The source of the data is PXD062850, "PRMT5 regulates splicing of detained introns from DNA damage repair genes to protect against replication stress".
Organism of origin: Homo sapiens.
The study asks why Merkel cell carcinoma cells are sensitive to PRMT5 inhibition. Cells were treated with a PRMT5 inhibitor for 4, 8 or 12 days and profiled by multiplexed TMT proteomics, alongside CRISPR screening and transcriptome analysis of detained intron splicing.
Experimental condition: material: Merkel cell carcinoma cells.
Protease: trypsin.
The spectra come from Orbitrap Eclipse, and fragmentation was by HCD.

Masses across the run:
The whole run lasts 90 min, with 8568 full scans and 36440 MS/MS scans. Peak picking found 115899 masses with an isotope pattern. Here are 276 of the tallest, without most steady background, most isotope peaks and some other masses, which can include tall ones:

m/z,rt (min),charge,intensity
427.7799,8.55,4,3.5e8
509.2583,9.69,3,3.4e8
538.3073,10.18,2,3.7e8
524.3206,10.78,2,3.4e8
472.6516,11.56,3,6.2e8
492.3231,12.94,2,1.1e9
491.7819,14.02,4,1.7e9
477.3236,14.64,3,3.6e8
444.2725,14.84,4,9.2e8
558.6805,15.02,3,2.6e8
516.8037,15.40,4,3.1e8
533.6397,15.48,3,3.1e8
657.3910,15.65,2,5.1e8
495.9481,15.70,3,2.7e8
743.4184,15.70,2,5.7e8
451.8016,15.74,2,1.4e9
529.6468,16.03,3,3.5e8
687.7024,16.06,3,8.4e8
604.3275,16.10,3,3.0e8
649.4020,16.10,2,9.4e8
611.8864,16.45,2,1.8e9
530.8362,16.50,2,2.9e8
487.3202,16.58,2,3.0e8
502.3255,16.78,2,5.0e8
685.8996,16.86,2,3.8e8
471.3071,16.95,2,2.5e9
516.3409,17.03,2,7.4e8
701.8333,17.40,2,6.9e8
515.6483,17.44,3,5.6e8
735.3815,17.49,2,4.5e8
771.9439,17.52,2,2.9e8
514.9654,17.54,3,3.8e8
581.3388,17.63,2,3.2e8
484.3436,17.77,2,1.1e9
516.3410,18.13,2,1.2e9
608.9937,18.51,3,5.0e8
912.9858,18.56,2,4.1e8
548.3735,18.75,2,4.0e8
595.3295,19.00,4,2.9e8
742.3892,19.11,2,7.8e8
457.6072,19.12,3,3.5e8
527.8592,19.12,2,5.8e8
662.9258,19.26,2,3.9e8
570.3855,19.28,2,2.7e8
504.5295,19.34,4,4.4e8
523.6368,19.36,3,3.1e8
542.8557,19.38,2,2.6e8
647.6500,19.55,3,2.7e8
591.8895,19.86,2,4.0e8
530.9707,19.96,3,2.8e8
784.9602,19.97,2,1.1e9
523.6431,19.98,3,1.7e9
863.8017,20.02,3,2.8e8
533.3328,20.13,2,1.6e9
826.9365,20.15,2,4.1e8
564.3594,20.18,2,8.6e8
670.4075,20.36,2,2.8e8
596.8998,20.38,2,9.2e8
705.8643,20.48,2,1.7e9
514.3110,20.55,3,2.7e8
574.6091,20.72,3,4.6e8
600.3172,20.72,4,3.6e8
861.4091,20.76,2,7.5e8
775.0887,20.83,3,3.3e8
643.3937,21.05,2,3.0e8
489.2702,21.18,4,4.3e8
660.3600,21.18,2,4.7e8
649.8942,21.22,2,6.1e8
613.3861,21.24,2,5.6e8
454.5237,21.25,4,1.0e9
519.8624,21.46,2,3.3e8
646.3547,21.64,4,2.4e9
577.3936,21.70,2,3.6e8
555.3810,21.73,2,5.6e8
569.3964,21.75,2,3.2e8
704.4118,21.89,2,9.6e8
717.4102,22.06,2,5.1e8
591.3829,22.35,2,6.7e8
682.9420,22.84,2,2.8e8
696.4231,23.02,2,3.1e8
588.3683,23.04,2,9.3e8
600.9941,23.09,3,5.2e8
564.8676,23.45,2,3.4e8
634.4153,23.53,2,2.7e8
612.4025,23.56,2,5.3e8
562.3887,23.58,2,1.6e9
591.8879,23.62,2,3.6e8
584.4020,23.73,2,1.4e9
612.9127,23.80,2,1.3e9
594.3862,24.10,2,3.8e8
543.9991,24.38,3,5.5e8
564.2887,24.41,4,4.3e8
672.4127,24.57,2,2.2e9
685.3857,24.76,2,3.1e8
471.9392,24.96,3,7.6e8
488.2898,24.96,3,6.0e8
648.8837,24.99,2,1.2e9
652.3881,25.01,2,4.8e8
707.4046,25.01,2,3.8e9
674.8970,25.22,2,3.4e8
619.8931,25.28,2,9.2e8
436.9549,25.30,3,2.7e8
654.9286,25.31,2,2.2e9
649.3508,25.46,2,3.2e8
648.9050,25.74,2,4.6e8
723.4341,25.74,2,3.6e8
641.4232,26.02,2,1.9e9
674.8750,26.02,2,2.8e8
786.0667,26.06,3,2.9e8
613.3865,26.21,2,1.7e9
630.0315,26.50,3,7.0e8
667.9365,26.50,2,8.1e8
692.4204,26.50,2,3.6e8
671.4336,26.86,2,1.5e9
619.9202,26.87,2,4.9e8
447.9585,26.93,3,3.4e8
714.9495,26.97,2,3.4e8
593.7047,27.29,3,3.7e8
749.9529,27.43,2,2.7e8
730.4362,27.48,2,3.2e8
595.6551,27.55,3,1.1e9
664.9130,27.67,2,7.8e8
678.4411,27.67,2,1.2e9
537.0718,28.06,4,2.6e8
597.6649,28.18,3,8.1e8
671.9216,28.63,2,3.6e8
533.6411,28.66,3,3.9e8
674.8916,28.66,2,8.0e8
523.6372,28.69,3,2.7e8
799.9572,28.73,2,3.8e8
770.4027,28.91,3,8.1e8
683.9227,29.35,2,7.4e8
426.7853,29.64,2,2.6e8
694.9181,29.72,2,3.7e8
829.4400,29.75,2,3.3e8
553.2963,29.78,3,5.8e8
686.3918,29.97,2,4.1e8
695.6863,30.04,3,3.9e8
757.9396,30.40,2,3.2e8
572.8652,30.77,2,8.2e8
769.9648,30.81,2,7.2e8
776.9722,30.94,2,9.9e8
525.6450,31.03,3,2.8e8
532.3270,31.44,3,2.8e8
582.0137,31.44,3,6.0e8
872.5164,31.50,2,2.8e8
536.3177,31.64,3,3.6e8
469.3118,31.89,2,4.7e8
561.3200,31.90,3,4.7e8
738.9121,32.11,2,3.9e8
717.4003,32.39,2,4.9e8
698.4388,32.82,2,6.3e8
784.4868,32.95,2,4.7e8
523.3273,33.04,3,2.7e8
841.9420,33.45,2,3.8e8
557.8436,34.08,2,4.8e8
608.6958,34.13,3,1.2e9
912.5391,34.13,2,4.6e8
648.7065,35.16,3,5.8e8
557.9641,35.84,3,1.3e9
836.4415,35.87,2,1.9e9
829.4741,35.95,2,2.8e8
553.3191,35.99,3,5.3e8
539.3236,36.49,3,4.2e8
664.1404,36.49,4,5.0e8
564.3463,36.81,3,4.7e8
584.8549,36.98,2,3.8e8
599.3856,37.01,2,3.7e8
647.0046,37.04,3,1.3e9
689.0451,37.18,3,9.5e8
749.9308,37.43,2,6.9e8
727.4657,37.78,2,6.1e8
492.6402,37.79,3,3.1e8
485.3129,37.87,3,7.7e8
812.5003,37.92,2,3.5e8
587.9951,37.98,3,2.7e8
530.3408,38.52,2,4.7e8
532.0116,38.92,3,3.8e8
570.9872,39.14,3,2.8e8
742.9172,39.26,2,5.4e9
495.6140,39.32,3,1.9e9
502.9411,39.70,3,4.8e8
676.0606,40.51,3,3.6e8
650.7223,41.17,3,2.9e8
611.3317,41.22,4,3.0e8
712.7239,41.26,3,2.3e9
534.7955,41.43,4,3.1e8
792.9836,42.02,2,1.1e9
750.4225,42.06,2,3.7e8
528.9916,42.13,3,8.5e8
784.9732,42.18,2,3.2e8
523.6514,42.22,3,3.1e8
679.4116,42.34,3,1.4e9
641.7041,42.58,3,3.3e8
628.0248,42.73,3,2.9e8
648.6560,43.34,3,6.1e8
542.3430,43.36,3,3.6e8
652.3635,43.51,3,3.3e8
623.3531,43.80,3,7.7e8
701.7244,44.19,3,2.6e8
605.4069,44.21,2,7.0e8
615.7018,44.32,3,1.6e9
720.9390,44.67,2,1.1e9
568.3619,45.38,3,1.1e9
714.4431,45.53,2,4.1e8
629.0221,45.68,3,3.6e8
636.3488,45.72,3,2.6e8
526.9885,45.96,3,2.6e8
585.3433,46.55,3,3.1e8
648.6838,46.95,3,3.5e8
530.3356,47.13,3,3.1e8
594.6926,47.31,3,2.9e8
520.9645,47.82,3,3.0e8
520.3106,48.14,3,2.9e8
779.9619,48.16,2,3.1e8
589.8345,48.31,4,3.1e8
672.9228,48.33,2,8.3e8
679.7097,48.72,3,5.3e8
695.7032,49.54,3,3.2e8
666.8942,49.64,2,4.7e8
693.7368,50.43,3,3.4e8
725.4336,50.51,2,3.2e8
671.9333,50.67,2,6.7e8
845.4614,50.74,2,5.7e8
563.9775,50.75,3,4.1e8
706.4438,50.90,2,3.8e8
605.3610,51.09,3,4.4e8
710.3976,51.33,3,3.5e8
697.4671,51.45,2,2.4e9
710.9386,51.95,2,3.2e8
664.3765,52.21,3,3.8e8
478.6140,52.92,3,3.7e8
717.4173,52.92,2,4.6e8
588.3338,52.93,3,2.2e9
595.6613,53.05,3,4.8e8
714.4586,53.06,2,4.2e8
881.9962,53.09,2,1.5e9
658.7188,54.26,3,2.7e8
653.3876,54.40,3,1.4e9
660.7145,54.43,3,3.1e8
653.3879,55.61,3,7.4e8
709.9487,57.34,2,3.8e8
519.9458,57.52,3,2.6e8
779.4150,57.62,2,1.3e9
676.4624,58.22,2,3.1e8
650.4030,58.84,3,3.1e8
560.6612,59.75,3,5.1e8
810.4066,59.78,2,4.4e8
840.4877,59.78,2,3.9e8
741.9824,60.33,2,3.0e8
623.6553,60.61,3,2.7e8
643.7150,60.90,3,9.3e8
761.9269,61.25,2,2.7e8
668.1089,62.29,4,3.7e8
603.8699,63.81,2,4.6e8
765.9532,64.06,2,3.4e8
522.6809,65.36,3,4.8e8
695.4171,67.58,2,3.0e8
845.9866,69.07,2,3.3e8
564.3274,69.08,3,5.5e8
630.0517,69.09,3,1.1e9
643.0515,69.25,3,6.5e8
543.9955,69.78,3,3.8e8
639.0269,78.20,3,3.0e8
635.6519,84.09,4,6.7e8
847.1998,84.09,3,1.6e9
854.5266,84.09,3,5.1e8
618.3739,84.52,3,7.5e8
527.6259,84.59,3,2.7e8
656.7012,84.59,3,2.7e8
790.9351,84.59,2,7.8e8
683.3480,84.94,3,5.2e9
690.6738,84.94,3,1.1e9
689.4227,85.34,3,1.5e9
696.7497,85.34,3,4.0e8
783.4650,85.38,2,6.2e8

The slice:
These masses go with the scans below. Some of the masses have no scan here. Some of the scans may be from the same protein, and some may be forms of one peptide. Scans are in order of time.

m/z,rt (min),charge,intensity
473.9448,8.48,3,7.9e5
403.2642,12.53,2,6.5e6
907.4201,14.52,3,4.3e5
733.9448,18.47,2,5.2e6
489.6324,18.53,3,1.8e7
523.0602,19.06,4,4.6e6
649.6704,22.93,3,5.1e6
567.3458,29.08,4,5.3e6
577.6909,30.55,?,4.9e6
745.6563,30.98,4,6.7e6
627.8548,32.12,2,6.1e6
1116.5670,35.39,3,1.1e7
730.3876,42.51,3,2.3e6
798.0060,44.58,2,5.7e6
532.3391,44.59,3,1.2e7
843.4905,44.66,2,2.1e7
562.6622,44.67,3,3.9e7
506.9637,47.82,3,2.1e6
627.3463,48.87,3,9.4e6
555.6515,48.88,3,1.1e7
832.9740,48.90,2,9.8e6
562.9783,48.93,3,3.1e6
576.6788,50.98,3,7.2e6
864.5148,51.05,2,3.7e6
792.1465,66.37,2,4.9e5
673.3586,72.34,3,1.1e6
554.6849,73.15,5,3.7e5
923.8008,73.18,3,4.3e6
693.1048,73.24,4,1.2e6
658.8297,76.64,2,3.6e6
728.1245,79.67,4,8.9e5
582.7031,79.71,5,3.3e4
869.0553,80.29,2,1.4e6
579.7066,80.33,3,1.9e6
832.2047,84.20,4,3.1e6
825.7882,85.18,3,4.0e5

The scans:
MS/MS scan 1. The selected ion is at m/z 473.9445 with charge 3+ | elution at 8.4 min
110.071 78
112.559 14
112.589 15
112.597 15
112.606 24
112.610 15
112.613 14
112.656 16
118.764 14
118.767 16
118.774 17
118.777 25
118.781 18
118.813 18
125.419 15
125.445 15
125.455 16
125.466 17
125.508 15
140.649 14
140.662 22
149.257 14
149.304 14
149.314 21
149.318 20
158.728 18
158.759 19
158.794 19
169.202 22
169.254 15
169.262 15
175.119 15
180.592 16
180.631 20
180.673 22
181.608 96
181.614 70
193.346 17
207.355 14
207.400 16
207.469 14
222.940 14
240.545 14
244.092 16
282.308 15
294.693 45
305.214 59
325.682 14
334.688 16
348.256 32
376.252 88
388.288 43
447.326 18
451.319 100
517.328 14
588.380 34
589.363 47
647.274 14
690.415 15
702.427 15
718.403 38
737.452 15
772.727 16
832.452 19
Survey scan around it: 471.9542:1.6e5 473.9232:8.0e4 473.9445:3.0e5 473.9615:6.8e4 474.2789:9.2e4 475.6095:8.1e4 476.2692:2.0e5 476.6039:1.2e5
Peaks accounted for:
451.319,y(1)+
588.380,y(2)+
294.693,y(2)++
702.427,y(3)+
376.252,b(1)+
589.363,b(3)+
718.403,b(4)+
832.452,b(5)+
348.256,a(1)+
447.326,a(2)+
690.415,a(4)+
110.071,Imm-H
305.214,cleaved tag
Rank 1: [+304.2071]-AVNENHK[+304.2071]
Estimated probability: 90%
From: Serine/threonine-protein phosphatase 2A activator (PTPA, Q15257)

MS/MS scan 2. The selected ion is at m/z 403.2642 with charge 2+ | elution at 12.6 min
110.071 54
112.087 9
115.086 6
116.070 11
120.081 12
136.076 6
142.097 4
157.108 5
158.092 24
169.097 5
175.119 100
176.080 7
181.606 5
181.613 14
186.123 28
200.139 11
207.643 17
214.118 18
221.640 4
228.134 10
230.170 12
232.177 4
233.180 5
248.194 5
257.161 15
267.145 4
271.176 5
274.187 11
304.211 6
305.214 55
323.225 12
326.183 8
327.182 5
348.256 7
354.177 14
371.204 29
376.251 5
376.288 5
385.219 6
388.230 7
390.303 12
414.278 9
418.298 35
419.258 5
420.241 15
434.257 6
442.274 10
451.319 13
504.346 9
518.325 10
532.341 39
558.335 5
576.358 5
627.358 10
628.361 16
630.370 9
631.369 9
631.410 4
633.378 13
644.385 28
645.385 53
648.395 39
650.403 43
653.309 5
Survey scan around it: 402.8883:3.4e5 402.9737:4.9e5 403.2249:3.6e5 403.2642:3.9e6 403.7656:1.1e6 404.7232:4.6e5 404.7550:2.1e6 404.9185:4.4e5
Peaks accounted for: nothing assigned
Rank 1: no reliable match

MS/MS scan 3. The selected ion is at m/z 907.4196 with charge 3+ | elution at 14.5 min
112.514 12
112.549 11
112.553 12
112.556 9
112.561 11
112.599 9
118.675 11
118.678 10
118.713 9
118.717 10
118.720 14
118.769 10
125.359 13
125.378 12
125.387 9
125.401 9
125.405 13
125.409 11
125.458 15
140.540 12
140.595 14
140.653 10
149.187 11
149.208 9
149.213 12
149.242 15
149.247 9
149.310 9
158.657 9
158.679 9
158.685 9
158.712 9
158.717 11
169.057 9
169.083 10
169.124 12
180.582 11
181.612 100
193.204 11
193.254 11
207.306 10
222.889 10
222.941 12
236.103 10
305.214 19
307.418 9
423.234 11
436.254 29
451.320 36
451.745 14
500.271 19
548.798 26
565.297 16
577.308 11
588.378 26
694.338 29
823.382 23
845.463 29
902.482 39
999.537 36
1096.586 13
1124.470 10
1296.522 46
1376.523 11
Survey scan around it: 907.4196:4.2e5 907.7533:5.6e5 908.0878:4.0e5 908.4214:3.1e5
Peaks accounted for:
451.320,y(1)+
588.378,y(2)+
845.463,y(4)+
423.234,y(4)++
902.482,y(5)+
451.745,y(5)++
999.537,y(6)+
500.271,y(6)++
1096.586,y(7)+
548.798,y(7)++
577.308,y(8)++
436.254,b(1)+
565.297,b(2)+
694.338,b(3)+
823.382,b(4)+
1124.470,b(7)+
1296.522,b(9)+
305.214,cleaved tag
Rank 1: [+304.2071]-MEEEGEDGDPSSGPPGPC[+57.0215]HK[+304.2071]
Estimated probability: 99%
From: Axin-1 (AXIN1, O15169)

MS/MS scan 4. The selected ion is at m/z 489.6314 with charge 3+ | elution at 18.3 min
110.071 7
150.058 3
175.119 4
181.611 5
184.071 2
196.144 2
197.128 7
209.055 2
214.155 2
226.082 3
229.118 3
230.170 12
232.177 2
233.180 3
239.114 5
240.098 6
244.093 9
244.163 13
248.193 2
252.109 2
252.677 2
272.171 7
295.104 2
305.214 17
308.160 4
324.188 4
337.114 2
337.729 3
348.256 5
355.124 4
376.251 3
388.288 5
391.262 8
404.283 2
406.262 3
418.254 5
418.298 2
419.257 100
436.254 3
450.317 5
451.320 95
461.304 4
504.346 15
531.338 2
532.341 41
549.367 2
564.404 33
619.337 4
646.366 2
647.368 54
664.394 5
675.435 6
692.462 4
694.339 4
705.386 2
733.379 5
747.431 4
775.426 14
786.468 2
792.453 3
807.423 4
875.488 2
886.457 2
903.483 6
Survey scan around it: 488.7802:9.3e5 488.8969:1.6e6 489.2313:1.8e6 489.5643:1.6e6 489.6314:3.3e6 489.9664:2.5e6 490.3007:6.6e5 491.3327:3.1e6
Peaks accounted for:
451.320,y(1)+
564.404,y(2)+
692.462,y(3)+
419.257,b(1)+
532.341,b(2)+
647.368,b(3)+
775.426,b(4)+
903.483,b(5)+
675.435,y(3)-NH3+
886.457,b(5)-NH3+
391.262,a(1)+
504.346,a(2)+
747.431,a(4)+
875.488,a(5)+
229.118,internal ID
244.093,internal DQ
305.214,cleaved tag
Rank 1: [+304.2071]-NIDQQIK[+304.2071]
Estimated probability: 99%
From: Pre-mRNA-splicing factor 38B (PRPF38B, Q5VTL8)

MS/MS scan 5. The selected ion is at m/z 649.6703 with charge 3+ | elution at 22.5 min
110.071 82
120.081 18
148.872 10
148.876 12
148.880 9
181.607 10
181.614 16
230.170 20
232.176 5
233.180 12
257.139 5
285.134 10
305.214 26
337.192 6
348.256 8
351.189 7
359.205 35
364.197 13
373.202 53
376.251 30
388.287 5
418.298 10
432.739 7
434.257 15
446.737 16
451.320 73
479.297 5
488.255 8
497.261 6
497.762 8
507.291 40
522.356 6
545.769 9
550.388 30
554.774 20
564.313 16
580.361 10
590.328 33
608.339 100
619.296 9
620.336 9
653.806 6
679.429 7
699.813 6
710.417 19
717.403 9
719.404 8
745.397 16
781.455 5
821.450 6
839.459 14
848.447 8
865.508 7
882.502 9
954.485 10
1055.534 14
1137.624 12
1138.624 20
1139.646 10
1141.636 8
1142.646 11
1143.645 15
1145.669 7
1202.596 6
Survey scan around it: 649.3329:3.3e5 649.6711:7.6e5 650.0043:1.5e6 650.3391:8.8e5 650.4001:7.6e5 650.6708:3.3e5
Peaks accounted for:
451.320,y(1)+
550.388,y(2)+
710.417,y(3)+
839.459,y(4)+
954.485,y(5)+
1055.534,y(6)+
1202.596,y(7)+
376.251,b(1)+
507.291,b(2)+
608.339,b(3)+
745.397,b(4)+
373.202,b(4)++
446.737,b(5)++
497.261,b(6)++
554.774,b(7)++
619.296,b(8)++
821.450,y(4)-H2O+
590.328,b(3)-H2O+
364.197,b(4)-H2O++
488.255,b(6)-H2O++
545.769,b(7)-H2O++
348.256,a(1)+
479.297,a(2)+
717.403,a(4)+
257.139,internal HF-CO
285.134,internal HF
110.071,Imm-H
120.081,Imm-F
305.214,cleaved tag
497.762,b(6)++ isotope
Rank 1: [+304.2071]-AMTHFTDEC[+57.0215]VK[+304.2071]
Estimated probability: 99%
From: Serine/threonine-protein kinase TBK1 (TBK1, Q9UHD2)

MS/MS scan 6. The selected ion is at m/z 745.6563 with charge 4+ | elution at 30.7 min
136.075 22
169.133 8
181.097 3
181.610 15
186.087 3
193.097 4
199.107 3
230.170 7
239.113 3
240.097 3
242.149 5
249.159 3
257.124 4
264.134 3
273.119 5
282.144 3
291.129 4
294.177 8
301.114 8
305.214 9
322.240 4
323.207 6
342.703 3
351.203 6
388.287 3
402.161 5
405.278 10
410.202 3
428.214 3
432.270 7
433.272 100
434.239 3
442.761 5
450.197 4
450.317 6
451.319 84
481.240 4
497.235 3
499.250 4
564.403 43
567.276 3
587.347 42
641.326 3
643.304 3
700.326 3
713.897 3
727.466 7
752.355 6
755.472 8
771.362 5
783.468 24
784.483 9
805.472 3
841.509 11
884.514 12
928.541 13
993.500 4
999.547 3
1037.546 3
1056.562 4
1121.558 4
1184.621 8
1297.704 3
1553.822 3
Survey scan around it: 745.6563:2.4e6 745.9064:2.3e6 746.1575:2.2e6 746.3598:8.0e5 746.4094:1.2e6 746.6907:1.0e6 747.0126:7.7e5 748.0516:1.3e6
Peaks accounted for:
451.319,y(1)+
564.403,y(2)+
727.466,y(3)+
784.483,y(4)+
841.509,y(5)+
928.541,y(6)+
713.897,y(12)++
433.272,b(1)+
587.347,b(3)+
783.468,b(5)+
884.514,b(6)+
999.547,b(7)+
1056.562,b(8)+
1184.621,b(9)+
1297.704,b(10)+
1553.822,b(12)+
405.278,a(1)+
755.472,a(5)+
181.097,internal PT-H2O
186.087,internal GQ
199.107,internal PT
242.149,internal QL
257.124,internal QQ
273.119,internal ASGG
301.114,internal N[+0.9840]GQ
351.203,internal PGPV
402.161,internal TN[+0.9840]GQ
428.214,internal QPTT
499.250,internal PTTGAA
567.276,internal PGPVTN[+0.9840]
136.075,Imm-Y
305.214,cleaved tag
Rank 1: [+304.2071]-QPGPVTN[+0.9840]GQLQQPTTGAASGGYIK[+304.2071]
Estimated probability: 99%
From: Synaptosomal-associated protein 23 (SNAP23, O00161)

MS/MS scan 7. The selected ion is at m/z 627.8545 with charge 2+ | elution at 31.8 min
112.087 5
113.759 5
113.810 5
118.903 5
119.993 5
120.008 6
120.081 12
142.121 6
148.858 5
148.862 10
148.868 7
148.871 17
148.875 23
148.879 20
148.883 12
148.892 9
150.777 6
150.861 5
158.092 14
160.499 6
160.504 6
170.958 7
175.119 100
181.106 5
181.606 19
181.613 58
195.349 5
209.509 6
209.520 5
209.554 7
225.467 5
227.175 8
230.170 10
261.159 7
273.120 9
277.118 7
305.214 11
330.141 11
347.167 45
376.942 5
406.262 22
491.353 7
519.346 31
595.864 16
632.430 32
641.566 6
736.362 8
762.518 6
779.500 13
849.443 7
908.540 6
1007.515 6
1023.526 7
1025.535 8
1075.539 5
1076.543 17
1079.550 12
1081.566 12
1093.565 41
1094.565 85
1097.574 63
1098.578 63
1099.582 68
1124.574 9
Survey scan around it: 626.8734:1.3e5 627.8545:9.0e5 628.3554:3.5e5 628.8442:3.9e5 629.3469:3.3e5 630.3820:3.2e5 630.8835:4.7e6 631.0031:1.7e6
Peaks accounted for:
175.119,y(1)+
347.167,y(3)+
736.362,y(6)+
849.443,y(7)+
406.262,b(1)+
519.346,b(2)+
632.430,b(3)+
779.500,b(4)+
908.540,b(5)+
158.092,y(1)-NH3+
273.120,y(2)-NH3+
330.141,y(3)-NH3+
491.353,a(2)+
112.087,Imm-R-NH3
120.081,Imm-F
305.214,cleaved tag
Rank 1: [+304.2071]-TLLFEGDR
Estimated probability: 99%
From: Alkyldihydroxyacetonephosphate synthase, peroxisomal (AGPS, O00116)

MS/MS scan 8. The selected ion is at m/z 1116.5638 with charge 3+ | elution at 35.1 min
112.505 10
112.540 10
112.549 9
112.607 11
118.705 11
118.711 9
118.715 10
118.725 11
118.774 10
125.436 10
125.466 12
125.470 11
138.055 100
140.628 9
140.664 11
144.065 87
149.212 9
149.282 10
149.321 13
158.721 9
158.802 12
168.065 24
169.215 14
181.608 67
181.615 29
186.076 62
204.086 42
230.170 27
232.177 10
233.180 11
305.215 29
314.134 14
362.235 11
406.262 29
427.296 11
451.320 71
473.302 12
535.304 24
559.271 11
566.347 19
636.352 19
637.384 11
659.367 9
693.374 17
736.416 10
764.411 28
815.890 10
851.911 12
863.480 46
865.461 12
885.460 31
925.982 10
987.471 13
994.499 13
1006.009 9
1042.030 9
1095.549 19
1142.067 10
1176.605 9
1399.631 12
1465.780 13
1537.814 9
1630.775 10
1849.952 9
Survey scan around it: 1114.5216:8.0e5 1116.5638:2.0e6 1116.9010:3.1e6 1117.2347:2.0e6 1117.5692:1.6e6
Peaks accounted for: nothing assigned
Rank 1: no peptide assigned

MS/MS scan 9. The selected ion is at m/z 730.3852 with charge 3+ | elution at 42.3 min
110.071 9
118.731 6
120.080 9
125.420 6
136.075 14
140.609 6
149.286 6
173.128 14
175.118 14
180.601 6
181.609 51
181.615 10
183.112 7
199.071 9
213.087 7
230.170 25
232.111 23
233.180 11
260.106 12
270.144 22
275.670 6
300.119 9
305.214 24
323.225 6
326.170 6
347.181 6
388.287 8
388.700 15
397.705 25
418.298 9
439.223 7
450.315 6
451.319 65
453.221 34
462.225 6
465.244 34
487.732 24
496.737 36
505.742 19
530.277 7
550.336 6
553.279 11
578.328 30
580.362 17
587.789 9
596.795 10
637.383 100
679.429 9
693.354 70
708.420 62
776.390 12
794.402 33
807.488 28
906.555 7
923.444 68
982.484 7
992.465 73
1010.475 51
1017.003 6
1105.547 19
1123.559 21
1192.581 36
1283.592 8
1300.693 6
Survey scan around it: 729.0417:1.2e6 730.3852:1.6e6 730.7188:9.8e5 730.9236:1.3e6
Peaks accounted for:
451.319,y(1)+
580.362,y(2)+
637.383,y(3)+
708.420,y(4)+
807.488,y(5)+
906.555,y(6)+
465.244,b(1)+
578.328,b(2)+
693.354,b(3)+
794.402,b(4)+
923.444,b(5)+
1010.475,b(6)+
1123.559,b(7)+
1283.592,b(8)+
776.390,b(4)-H2O+
992.465,b(6)-H2O+
1105.547,b(7)-H2O+
550.336,a(2)+
982.484,a(6)+
232.111,internal C[+57.0215]V-CO
260.106,internal C[+57.0215]V
305.214,cleaved tag
Rank 1: [+304.2071]-C[+57.0215]IDTESLC[+57.0215]VVAGEK[+304.2071]
Estimated probability: 99%
From: Exosome complex component RRP45 (EXOSC9, Q06265)

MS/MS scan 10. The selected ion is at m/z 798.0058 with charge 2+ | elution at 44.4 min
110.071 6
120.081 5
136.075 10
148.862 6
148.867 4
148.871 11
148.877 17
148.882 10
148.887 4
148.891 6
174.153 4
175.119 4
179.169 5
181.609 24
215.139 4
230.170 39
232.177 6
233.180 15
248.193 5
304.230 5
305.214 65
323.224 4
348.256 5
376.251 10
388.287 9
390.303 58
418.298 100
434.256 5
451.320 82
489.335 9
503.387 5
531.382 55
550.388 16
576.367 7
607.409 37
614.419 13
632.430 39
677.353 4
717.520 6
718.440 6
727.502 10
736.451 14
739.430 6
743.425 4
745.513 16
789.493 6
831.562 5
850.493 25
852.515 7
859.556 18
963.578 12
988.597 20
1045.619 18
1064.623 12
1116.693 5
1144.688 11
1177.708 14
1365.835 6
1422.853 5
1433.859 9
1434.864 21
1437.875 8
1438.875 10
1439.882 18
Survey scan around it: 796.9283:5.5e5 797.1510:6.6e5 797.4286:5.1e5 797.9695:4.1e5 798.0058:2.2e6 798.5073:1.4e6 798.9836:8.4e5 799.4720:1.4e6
Peaks accounted for:
451.320,y(1)+
550.388,y(2)+
607.409,y(3)+
736.451,y(4)+
850.493,y(5)+
963.578,y(6)+
1064.623,y(7)+
1177.708,y(8)+
418.298,b(1)+
531.382,b(2)+
632.430,b(3)+
745.513,b(4)+
859.556,b(5)+
988.597,b(6)+
1045.619,b(7)+
1144.688,b(8)+
718.440,y(4)-H2O+
614.419,b(3)-H2O+
727.502,b(4)-H2O+
390.303,a(1)+
503.387,a(2)+
717.520,a(4)+
831.562,a(5)+
1116.693,a(8)+
789.493,precursor-NH3++
215.139,internal LT
305.214,cleaved tag
Rank 1: [+304.2071]-ILTLNEGVK[+304.2071]
Estimated probability: 99%
From: Serine/threonine-protein phosphatase 2A activator (PTPA, Q15257)

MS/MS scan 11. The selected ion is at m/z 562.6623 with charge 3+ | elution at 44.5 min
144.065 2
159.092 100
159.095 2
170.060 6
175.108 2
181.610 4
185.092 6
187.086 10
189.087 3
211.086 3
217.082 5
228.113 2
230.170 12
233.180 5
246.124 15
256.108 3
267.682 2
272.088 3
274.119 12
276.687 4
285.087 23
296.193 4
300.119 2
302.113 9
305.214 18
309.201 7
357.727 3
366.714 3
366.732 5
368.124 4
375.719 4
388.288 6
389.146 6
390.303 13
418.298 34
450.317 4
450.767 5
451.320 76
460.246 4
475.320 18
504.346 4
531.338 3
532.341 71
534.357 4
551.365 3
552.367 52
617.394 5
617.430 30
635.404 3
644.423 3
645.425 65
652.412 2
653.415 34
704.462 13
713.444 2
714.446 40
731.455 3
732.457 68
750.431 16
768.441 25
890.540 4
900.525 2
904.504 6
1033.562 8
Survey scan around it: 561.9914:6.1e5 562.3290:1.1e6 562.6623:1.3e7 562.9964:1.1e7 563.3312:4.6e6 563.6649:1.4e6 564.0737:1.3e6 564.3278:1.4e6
Peaks accounted for:
451.320,y(1)+
552.367,y(2)+
276.687,y(2)++
653.415,y(3)+
768.441,y(4)+
418.298,b(1)+
475.320,b(2)+
532.341,b(3)+
645.425,b(4)+
732.457,b(5)+
1033.562,b(7)+
534.357,y(2)-H2O+
267.682,y(2)-H2O++
635.404,y(3)-H2O+
750.431,y(4)-H2O+
375.719,y(4)-H2O++
714.446,b(5)-H2O+
900.525,b(6)-H2O+
390.303,a(1)+
504.346,a(3)+
617.430,a(4)+
704.462,a(5)+
189.087,internal DT-CO
217.082,internal DT
246.124,internal SW-CO
256.108,internal SW-H2O
274.119,internal SW
302.113,internal WD
389.146,internal SWD
159.092,Imm-W
305.214,cleaved tag
Rank 1: [+304.2071]-IGGLSWDTTK[+304.2071]
Estimated probability: 99%
From: Heterogeneous nuclear ribonucleoprotein D0 (HNRNPD, Q14103)

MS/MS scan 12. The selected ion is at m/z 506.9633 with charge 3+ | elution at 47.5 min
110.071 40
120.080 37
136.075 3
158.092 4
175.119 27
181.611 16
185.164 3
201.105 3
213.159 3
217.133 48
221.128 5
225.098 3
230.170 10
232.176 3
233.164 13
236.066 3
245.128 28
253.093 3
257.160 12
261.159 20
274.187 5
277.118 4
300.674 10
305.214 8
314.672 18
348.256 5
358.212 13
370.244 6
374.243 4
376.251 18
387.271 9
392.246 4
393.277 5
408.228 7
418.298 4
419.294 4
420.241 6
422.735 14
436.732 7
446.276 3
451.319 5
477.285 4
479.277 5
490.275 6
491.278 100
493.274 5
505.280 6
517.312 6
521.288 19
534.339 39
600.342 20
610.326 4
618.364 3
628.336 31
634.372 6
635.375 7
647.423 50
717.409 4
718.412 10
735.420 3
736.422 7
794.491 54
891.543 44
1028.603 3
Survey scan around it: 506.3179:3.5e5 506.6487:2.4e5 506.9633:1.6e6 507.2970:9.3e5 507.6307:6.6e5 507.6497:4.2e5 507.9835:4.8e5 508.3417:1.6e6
Peaks accounted for:
175.119,y(1)+
387.271,y(3)+
534.339,y(4)+
647.423,y(5)+
794.491,y(6)+
891.543,y(7)+
446.276,y(7)++
1028.603,y(8)+
376.251,b(1)+
491.278,b(2)+
628.336,b(3)+
314.672,b(3)++
436.732,b(5)++
493.274,b(6)++
158.092,y(1)-NH3+
370.244,y(3)-NH3+
517.312,y(4)-NH3+
610.326,b(3)-H2O+
348.256,a(1)+
600.342,a(3)+
185.164,internal VI-CO
213.159,internal VI
217.133,internal PF-CO
225.098,internal DH-CO
233.164,internal FL-CO
245.128,internal PF
253.093,internal DH
261.159,internal FL
358.212,internal PFL
408.228,internal FLF
505.280,internal PFLF
110.071,Imm-H
120.080,Imm-F
305.214,cleaved tag
Rank 1: [+304.2071]-ADHPFLFVIR
Estimated probability: 95%
Other contenders: [+304.2071]-ADHPFLFIVR (confidence 5%)
Two adjacent residues could be the other way round.
From: Serpin B7 (SERPINB7, O75635)

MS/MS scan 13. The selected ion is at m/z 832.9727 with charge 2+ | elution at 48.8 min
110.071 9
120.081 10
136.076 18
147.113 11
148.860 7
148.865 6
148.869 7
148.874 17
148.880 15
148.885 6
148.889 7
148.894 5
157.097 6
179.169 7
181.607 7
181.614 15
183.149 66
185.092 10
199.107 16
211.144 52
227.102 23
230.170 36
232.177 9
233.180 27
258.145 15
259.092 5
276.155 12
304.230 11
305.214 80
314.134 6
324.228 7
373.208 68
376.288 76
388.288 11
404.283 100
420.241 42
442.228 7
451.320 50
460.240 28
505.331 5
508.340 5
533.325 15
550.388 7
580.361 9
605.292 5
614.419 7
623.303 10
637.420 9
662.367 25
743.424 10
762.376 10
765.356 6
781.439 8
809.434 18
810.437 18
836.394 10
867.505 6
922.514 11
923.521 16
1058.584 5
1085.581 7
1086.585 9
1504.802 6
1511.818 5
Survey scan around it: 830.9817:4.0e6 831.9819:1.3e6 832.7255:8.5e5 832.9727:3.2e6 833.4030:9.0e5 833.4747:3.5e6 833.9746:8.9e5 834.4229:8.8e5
Peaks accounted for:
451.320,y(1)+
580.361,y(2)+
743.424,y(3)+
404.283,b(1)+
533.325,b(2)+
662.367,b(3)+
809.434,b(4)+
922.514,b(5)+
1085.581,b(6)+
420.241,y(4)-NH3++
376.288,a(1)+
505.331,a(2)+
781.439,a(4)+
120.081,Imm-F
136.076,Imm-Y
305.214,cleaved tag
810.437,b(4)+ isotope
1086.585,b(6)+ isotope
Rank 1: [+304.2071]-VEEFLYEK[+304.2071]
Estimated probability: 99%
From: Endophilin-B2 (SH3GLB2, Q9NR46)

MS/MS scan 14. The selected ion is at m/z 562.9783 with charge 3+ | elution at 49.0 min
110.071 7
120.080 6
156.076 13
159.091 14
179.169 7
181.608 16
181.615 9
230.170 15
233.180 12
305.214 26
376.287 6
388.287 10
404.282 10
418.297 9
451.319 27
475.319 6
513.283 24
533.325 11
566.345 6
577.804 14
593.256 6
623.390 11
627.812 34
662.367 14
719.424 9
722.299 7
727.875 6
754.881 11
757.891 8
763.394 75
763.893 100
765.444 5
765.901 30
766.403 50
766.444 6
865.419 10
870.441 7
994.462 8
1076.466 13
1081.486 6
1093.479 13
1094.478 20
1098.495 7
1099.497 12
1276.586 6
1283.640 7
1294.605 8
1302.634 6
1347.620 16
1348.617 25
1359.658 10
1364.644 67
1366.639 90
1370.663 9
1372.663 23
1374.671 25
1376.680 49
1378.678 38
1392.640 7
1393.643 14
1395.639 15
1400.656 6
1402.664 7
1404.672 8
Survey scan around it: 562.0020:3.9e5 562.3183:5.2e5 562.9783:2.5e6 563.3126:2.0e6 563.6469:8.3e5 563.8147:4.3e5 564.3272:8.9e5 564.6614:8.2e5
Peaks accounted for: nothing assigned
Rank 1: unassigned

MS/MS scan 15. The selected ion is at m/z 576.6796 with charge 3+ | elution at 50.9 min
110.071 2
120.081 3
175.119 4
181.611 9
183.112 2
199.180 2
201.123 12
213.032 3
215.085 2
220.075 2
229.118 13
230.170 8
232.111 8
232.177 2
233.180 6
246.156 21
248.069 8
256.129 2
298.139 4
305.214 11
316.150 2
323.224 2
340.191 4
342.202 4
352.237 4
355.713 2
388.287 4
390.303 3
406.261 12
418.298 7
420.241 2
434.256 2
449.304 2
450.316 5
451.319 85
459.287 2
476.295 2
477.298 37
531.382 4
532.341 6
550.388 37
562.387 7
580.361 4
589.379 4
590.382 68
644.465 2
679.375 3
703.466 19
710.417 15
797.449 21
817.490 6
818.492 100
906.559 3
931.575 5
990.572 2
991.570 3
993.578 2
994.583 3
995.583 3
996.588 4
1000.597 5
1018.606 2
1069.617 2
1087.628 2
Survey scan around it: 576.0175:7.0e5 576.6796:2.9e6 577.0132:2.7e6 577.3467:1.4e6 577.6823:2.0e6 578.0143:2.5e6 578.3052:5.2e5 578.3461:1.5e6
Peaks accounted for:
451.319,y(1)+
550.388,y(2)+
710.417,y(3)+
355.713,y(3)++
797.449,y(4)+
406.261,b(1)+
477.298,b(2)+
590.382,b(3)+
703.466,b(4)+
818.492,b(5)+
931.575,b(6)+
1018.606,b(7)+
459.287,b(2)-H2O+
1000.597,b(7)-H2O+
449.304,a(2)+
562.387,a(3)+
183.112,internal IS-H2O
201.123,internal IS
220.075,internal SC[+57.0215]-CO
229.118,internal LD
248.069,internal SC[+57.0215]
298.139,internal DIS-H2O
316.150,internal DIS
342.202,internal LLD
305.214,cleaved tag
Rank 1: [+304.2071]-TALLDISC[+57.0215]VK[+304.2071]
Estimated probability: 99%
From: Long-chain-fatty-acid--CoA ligase 4 (ACSL4, O60488)

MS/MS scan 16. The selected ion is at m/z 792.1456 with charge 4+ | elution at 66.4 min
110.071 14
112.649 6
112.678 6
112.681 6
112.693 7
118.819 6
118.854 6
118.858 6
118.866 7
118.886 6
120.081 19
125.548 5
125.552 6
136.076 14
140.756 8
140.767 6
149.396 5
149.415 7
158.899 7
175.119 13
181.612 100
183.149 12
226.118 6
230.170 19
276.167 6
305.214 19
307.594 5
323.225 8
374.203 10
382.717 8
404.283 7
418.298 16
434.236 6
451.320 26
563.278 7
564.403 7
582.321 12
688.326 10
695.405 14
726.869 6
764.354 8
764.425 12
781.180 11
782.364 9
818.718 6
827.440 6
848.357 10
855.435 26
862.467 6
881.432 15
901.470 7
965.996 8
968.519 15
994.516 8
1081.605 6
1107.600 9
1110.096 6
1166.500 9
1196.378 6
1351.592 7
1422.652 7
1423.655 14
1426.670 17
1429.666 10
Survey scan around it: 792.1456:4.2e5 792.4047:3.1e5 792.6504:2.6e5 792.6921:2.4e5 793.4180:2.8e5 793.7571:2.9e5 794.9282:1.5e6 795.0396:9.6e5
Peaks accounted for:
175.119,y(1)+
276.167,y(2)+
688.326,y(6)+
848.357,y(7)+
582.321,b(2)+
695.405,b(3)+
855.435,b(4)+
968.519,b(5)+
1081.605,b(6)+
1351.592,y(12)-CH4SO+
827.440,a(4)+
136.076,Imm-Y
305.214,cleaved tag
Rank 1: [+304.2071]-YNLC[+57.0215]IIPIGGGTSVSYGLM[+15.9949]C[+57.0215]PADETR at M+1
Estimated probability: 90%
From: Alkyldihydroxyacetonephosphate synthase, peroxisomal (AGPS, O00116)

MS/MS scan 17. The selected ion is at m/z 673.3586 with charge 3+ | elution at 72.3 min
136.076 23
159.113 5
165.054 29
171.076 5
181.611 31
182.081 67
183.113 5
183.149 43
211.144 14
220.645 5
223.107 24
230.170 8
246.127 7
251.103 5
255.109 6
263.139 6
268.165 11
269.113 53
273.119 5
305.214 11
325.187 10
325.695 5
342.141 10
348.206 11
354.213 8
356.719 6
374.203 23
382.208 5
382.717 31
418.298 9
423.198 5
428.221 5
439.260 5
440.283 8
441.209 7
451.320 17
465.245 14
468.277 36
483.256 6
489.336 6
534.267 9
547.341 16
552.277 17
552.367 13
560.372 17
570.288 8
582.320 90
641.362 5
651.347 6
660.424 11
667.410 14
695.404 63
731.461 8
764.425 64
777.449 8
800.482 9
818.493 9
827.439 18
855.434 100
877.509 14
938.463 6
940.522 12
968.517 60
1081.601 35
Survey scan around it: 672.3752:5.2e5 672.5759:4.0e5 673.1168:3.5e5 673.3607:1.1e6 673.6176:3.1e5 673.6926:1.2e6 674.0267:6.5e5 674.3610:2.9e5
Peaks accounted for:
182.081,y(1)+
269.113,y(2)+
468.277,b(1)+
582.320,b(2)+
695.404,b(3)+
855.434,b(4)+
968.517,b(5)+
1081.601,b(6)+
251.103,y(2)-H2O+
440.283,a(1)+
667.410,a(3)+
827.439,a(4)+
940.522,a(5)+
183.149,internal IP-CO
211.144,internal IP
268.165,internal PIG
273.119,internal GGGT
325.187,internal PIGG
382.208,internal PIGGG
483.256,internal PIGGGT
136.076,Imm-Y
305.214,cleaved tag
Rank 1: [+304.2071]-YNLC[+57.0215]IIPIGGGTSVSY
Estimated probability: 99%
From: Alkyldihydroxyacetonephosphate synthase, peroxisomal (AGPS, O00116)

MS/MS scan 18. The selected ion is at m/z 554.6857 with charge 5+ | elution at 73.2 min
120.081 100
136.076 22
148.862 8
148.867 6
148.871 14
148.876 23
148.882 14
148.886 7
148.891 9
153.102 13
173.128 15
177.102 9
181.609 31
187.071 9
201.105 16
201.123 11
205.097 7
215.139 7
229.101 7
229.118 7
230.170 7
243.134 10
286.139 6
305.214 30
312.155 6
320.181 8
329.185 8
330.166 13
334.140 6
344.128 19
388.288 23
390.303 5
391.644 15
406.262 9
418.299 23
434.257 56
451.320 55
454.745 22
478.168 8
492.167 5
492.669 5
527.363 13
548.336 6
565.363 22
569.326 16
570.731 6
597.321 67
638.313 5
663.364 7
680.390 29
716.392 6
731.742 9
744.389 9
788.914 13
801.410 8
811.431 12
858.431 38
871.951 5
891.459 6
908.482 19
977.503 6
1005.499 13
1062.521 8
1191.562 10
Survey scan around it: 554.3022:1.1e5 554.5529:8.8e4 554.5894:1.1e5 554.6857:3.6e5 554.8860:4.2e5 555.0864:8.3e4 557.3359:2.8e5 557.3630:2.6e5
Peaks accounted for:
451.320,y(1)+
565.363,y(2)+
680.390,y(3)+
811.431,y(4)+
908.482,y(5)+
454.745,y(5)++
434.257,b(1)+
597.321,b(2)+
744.389,b(3)+
801.410,b(4)+
858.431,b(5)+
1005.499,b(6)+
1062.521,b(7)+
1191.562,b(8)+
548.336,y(2)-NH3+
663.364,y(3)-NH3+
891.459,y(5)-NH3+
406.262,a(1)+
569.326,a(2)+
716.392,a(3)+
977.503,a(6)+
173.128,internal SI-CO
177.102,internal FG-CO
187.071,internal GE
201.105,internal PM-CO
201.123,internal SI
205.097,internal FG
215.139,internal IE-CO
229.101,internal PM
229.118,internal EV
243.134,internal IE
286.139,internal GEV
312.155,internal ESI-H2O
330.166,internal ESI
334.140,internal FGE
344.128,internal PMD
120.081,Imm-F
136.076,Imm-Y
305.214,cleaved tag
Rank 1: [+304.2071]-EYFGGFGEVESIELPMDNK[+304.2071]
Estimated probability: 99%
From: Heterogeneous nuclear ribonucleoprotein D0 (HNRNPD, Q14103)

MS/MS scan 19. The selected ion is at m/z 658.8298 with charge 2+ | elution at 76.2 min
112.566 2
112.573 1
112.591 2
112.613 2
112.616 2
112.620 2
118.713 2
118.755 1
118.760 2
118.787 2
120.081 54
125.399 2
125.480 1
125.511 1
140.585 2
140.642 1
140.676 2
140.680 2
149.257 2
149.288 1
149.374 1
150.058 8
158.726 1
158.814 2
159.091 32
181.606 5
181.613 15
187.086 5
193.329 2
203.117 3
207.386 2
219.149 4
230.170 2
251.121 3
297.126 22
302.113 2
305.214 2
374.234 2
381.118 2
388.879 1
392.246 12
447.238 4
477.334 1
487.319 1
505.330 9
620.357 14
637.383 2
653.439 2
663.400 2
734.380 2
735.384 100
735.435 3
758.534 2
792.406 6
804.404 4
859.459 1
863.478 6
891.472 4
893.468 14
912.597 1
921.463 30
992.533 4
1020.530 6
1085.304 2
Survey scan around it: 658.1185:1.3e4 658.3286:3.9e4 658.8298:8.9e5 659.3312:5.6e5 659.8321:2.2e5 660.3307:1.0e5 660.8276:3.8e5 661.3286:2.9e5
Peaks accounted for:
150.058,y(1)+
297.126,y(2)+
392.246,b(1)+
505.330,b(2)+
620.357,b(3)+
735.384,b(4)+
921.463,b(5)+
1020.530,b(6)+
487.319,b(2)-H2O+
477.334,a(2)+
893.468,a(5)+
992.533,a(6)+
302.113,internal DW
120.081,Imm-F
159.091,Imm-W
305.214,cleaved tag
Rank 1: [+304.2071]-SIDDWVFM
Estimated probability: 99%
From: 5'-3' exoribonuclease 2 (XRN2, Q9H0D6)

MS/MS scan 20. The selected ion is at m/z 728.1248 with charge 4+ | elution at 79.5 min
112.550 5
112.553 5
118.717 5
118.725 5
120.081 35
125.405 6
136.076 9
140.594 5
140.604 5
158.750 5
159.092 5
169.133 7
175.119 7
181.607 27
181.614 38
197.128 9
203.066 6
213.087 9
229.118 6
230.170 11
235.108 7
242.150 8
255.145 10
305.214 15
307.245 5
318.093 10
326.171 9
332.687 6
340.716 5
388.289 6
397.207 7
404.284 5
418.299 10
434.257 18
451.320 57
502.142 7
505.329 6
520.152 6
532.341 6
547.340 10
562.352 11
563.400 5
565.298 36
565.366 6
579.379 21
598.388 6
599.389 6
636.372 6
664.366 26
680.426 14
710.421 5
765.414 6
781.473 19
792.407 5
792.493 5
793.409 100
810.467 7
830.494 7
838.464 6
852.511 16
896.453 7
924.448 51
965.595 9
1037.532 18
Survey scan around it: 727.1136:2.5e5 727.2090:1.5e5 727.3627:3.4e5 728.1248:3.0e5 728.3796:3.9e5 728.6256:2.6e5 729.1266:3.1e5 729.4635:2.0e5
Peaks accounted for:
451.320,y(1)+
579.379,y(2)+
680.426,y(3)+
340.716,y(3)++
781.473,y(4)+
852.511,y(5)+
965.595,y(6)+
434.257,b(1)+
565.298,b(2)+
664.366,b(3)+
793.409,b(4)+
924.448,b(5)+
1037.532,b(6)+
562.352,y(2)-NH3+
636.372,a(3)+
765.414,a(4)+
896.453,a(5)+
203.066,internal SD
229.118,internal VE
235.108,internal FS
242.150,internal LQ
318.093,internal SDD
120.081,Imm-F
305.214,cleaved tag
Rank 1: [+304.2071]-EMVEMLFSDDSDLQLATTQK[+304.2071]
Estimated probability: 99%
From: Importin subunit alpha-7 (KPNA6, O60684)

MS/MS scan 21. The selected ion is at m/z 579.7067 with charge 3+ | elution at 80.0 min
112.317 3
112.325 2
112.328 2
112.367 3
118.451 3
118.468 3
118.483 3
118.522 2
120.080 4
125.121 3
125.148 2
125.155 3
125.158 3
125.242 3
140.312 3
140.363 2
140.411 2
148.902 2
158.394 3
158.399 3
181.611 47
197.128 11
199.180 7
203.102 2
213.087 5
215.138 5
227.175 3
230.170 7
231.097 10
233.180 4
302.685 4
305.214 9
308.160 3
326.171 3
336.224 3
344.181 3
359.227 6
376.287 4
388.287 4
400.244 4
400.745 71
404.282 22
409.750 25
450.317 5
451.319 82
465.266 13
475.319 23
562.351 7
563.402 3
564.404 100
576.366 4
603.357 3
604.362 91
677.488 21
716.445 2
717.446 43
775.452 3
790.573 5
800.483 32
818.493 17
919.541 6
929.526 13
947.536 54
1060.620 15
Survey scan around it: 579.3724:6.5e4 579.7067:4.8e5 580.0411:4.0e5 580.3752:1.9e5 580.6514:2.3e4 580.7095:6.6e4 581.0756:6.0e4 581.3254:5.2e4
Peaks accounted for:
451.319,y(1)+
564.404,y(2)+
677.488,y(3)+
790.573,y(4)+
404.282,b(1)+
475.319,b(2)+
604.362,b(3)+
717.446,b(4)+
818.493,b(5)+
947.536,b(6)+
1060.620,b(7)+
800.483,b(5)-H2O+
929.526,b(6)-H2O+
376.287,a(1)+
576.366,a(3)+
919.541,a(6)+
197.128,internal IT-H2O
199.180,internal LI-CO
203.102,internal TE-CO
213.087,internal TE-H2O
215.138,internal IT
227.175,internal LI
231.097,internal TE
326.171,internal EIT-H2O
344.181,internal EIT
305.214,cleaved tag
Rank 1: [+304.2071]-VAEITELILK[+304.2071]
Estimated probability: 99%
From: Exosome complex component RRP45 (EXOSC9, Q06265)

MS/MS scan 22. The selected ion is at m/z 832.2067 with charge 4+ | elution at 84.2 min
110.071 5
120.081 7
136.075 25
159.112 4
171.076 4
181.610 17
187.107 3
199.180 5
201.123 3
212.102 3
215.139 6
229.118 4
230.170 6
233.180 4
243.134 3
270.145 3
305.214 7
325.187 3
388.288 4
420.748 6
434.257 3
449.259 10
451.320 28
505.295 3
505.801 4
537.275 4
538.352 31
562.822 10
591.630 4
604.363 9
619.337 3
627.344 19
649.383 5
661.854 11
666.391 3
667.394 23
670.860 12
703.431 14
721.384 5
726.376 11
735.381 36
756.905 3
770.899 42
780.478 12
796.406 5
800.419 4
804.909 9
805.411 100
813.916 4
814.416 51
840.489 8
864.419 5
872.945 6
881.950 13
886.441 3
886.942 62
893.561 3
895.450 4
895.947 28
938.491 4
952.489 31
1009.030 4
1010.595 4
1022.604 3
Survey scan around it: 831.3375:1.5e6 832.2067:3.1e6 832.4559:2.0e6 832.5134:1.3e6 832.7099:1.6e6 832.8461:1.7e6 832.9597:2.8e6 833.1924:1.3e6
Peaks accounted for:
451.320,y(1)+
538.352,y(2)+
667.394,y(3)+
780.478,y(4)+
893.561,y(5)+
1022.604,y(6)+
434.257,b(1)+
505.295,b(2)+
604.363,b(3)+
703.431,b(4)+
840.489,b(5)+
420.748,b(5)++
449.259,b(6)++
1010.595,b(7)+
505.801,b(7)++
562.822,b(8)++
627.344,b(9)++
670.860,b(10)++
735.381,b(11)++
770.899,b(12)++
814.416,b(13)++
895.947,b(14)++
952.489,b(15)++
1009.030,b(16)++
649.383,y(3)-H2O+
661.854,b(10)-H2O++
726.376,b(11)-H2O++
805.411,b(13)-H2O++
886.942,b(14)-H2O++
159.112,internal SV-CO
187.107,internal SV
201.123,internal VE-CO
215.139,internal IT
229.118,internal VE
243.134,internal EL
110.071,Imm-H
136.075,Imm-Y
305.214,cleaved tag
Rank 1: [+304.2071]-EAVVHGLNESEASYLITSVELLESK[+304.2071]
Estimated probability: 99%
From: Long-chain-fatty-acid--CoA ligase 4 (ACSL4, O60488)

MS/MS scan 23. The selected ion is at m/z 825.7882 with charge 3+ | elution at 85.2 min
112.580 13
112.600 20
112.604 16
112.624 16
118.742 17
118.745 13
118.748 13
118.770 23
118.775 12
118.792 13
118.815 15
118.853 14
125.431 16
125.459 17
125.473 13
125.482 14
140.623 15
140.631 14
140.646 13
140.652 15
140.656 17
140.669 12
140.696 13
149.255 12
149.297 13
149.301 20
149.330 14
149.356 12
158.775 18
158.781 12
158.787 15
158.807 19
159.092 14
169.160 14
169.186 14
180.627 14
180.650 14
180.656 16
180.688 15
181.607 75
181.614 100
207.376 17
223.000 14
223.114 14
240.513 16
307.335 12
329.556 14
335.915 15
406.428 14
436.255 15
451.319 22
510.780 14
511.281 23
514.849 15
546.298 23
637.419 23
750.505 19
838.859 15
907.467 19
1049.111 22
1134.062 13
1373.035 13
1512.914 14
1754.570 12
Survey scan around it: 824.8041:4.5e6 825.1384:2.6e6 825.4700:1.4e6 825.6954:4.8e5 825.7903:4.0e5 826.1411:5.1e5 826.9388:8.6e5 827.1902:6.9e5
Peaks accounted for:
451.319,y(1)+
637.419,y(3)+
750.505,y(4)+
436.255,b(1)+
907.467,b(5)+
159.092,Imm-W
Rank 1: [+304.2071]-MPTSWLAEMTSSVISVK[+304.2071]
Estimated probability: 90%
From: Coxsackievirus and adenovirus receptor (CXADR, P78310)

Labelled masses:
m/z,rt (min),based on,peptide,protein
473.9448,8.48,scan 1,[+304.2071]-AVNENHK[+304.2071],PTPA
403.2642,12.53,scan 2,no label,-
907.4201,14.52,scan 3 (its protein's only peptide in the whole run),[+304.2071]-MEEEGEDGDPSSGPPGPC[+57.0215]HK[+304.2071],AXIN1 (rests on one peptide)
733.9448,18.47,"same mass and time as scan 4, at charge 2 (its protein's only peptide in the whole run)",[+304.2071]-NIDQQIK[+304.2071],PRPF38B (rests on one peptide)
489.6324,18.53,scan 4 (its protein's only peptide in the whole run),[+304.2071]-NIDQQIK[+304.2071],PRPF38B (rests on one peptide)
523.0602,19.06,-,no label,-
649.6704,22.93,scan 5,[+304.2071]-AMTHFTDEC[+57.0215]VK[+304.2071],TBK1
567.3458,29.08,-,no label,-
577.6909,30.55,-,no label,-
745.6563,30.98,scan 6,[+304.2071]-QPGPVTN[+0.9840]GQLQQPTTGAASGGYIK[+304.2071],SNAP23
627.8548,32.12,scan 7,[+304.2071]-TLLFEGDR,AGPS
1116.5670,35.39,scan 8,no label,-
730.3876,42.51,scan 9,[+304.2071]-C[+57.0215]IDTESLC[+57.0215]VVAGEK[+304.2071],EXOSC9
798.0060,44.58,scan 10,[+304.2071]-ILTLNEGVK[+304.2071],PTPA
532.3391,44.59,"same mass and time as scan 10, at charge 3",[+304.2071]-ILTLNEGVK[+304.2071],PTPA
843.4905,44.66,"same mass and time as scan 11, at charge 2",[+304.2071]-IGGLSWDTTK[+304.2071],HNRNPD
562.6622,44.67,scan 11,[+304.2071]-IGGLSWDTTK[+304.2071],HNRNPD
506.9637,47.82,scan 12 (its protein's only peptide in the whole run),[+304.2071]-ADHPFLFVIR,SERPINB7 (rests on one peptide)
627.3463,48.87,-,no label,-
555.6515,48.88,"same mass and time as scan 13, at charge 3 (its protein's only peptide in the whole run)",[+304.2071]-VEEFLYEK[+304.2071],SH3GLB2 (rests on one peptide)
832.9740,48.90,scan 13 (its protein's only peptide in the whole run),[+304.2071]-VEEFLYEK[+304.2071],SH3GLB2 (rests on one peptide)
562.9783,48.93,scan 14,no label,-
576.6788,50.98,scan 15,[+304.2071]-TALLDISC[+57.0215]VK[+304.2071],ACSL4
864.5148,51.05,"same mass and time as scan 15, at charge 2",[+304.2071]-TALLDISC[+57.0215]VK[+304.2071],ACSL4
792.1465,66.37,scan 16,[+304.2071]-YNLC[+57.0215]IIPIGGGTSVSYGLM[+15.9949]C[+57.0215]PADETR at M+1,AGPS
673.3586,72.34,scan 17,[+304.2071]-YNLC[+57.0215]IIPIGGGTSVSY,AGPS
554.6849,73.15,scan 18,[+304.2071]-EYFGGFGEVESIELPMDNK[+304.2071],HNRNPD
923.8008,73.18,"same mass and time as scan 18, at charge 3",[+304.2071]-EYFGGFGEVESIELPMDNK[+304.2071],HNRNPD
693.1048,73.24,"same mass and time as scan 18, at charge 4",[+304.2071]-EYFGGFGEVESIELPMDNK[+304.2071],HNRNPD
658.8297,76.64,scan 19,[+304.2071]-SIDDWVFM,XRN2
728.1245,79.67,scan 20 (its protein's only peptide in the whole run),[+304.2071]-EMVEMLFSDDSDLQLATTQK[+304.2071],KPNA6 (rests on one peptide)
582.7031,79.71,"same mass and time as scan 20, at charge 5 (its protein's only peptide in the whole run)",[+304.2071]-EMVEMLFSDDSDLQLATTQK[+304.2071],KPNA6 (rests on one peptide)
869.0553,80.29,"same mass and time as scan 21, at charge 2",[+304.2071]-VAEITELILK[+304.2071],EXOSC9
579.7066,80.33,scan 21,[+304.2071]-VAEITELILK[+304.2071],EXOSC9
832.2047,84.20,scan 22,[+304.2071]-EAVVHGLNESEASYLITSVELLESK[+304.2071],ACSL4
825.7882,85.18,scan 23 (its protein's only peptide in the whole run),[+304.2071]-MPTSWLAEMTSSVISVK[+304.2071],CXADR (rests on one peptide)

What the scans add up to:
- Scans 1 and 10: 2 peptides of Serine/threonine-protein phosphatase 2A activator (PTPA, Q15257). These scans cover residues 52-60 and 278-284 of its 358 residues.
- Scans 7, 16 and 17: 3 peptides of Alkyldihydroxyacetonephosphate synthase, peroxisomal (AGPS, O00116). These scans cover residues 228-253 and 467-474 of its 658 residues.
- Scans 9 and 21: 2 peptides of Exosome complex component RRP45 (EXOSC9, Q06265). These scans cover residues 115-128 and 258-267 of its 439 residues.
- Scans 11 and 18: 2 peptides of Heterogeneous nuclear ribonucleoprotein D0 (HNRNPD, Q14103). These scans cover residues 101-110 and 200-218 of its 355 residues.
- Scans 15 and 22: 2 peptides of Long-chain-fatty-acid--CoA ligase 4 (ACSL4, O60488). These scans cover residues 187-211 and 214-223 of its 711 residues.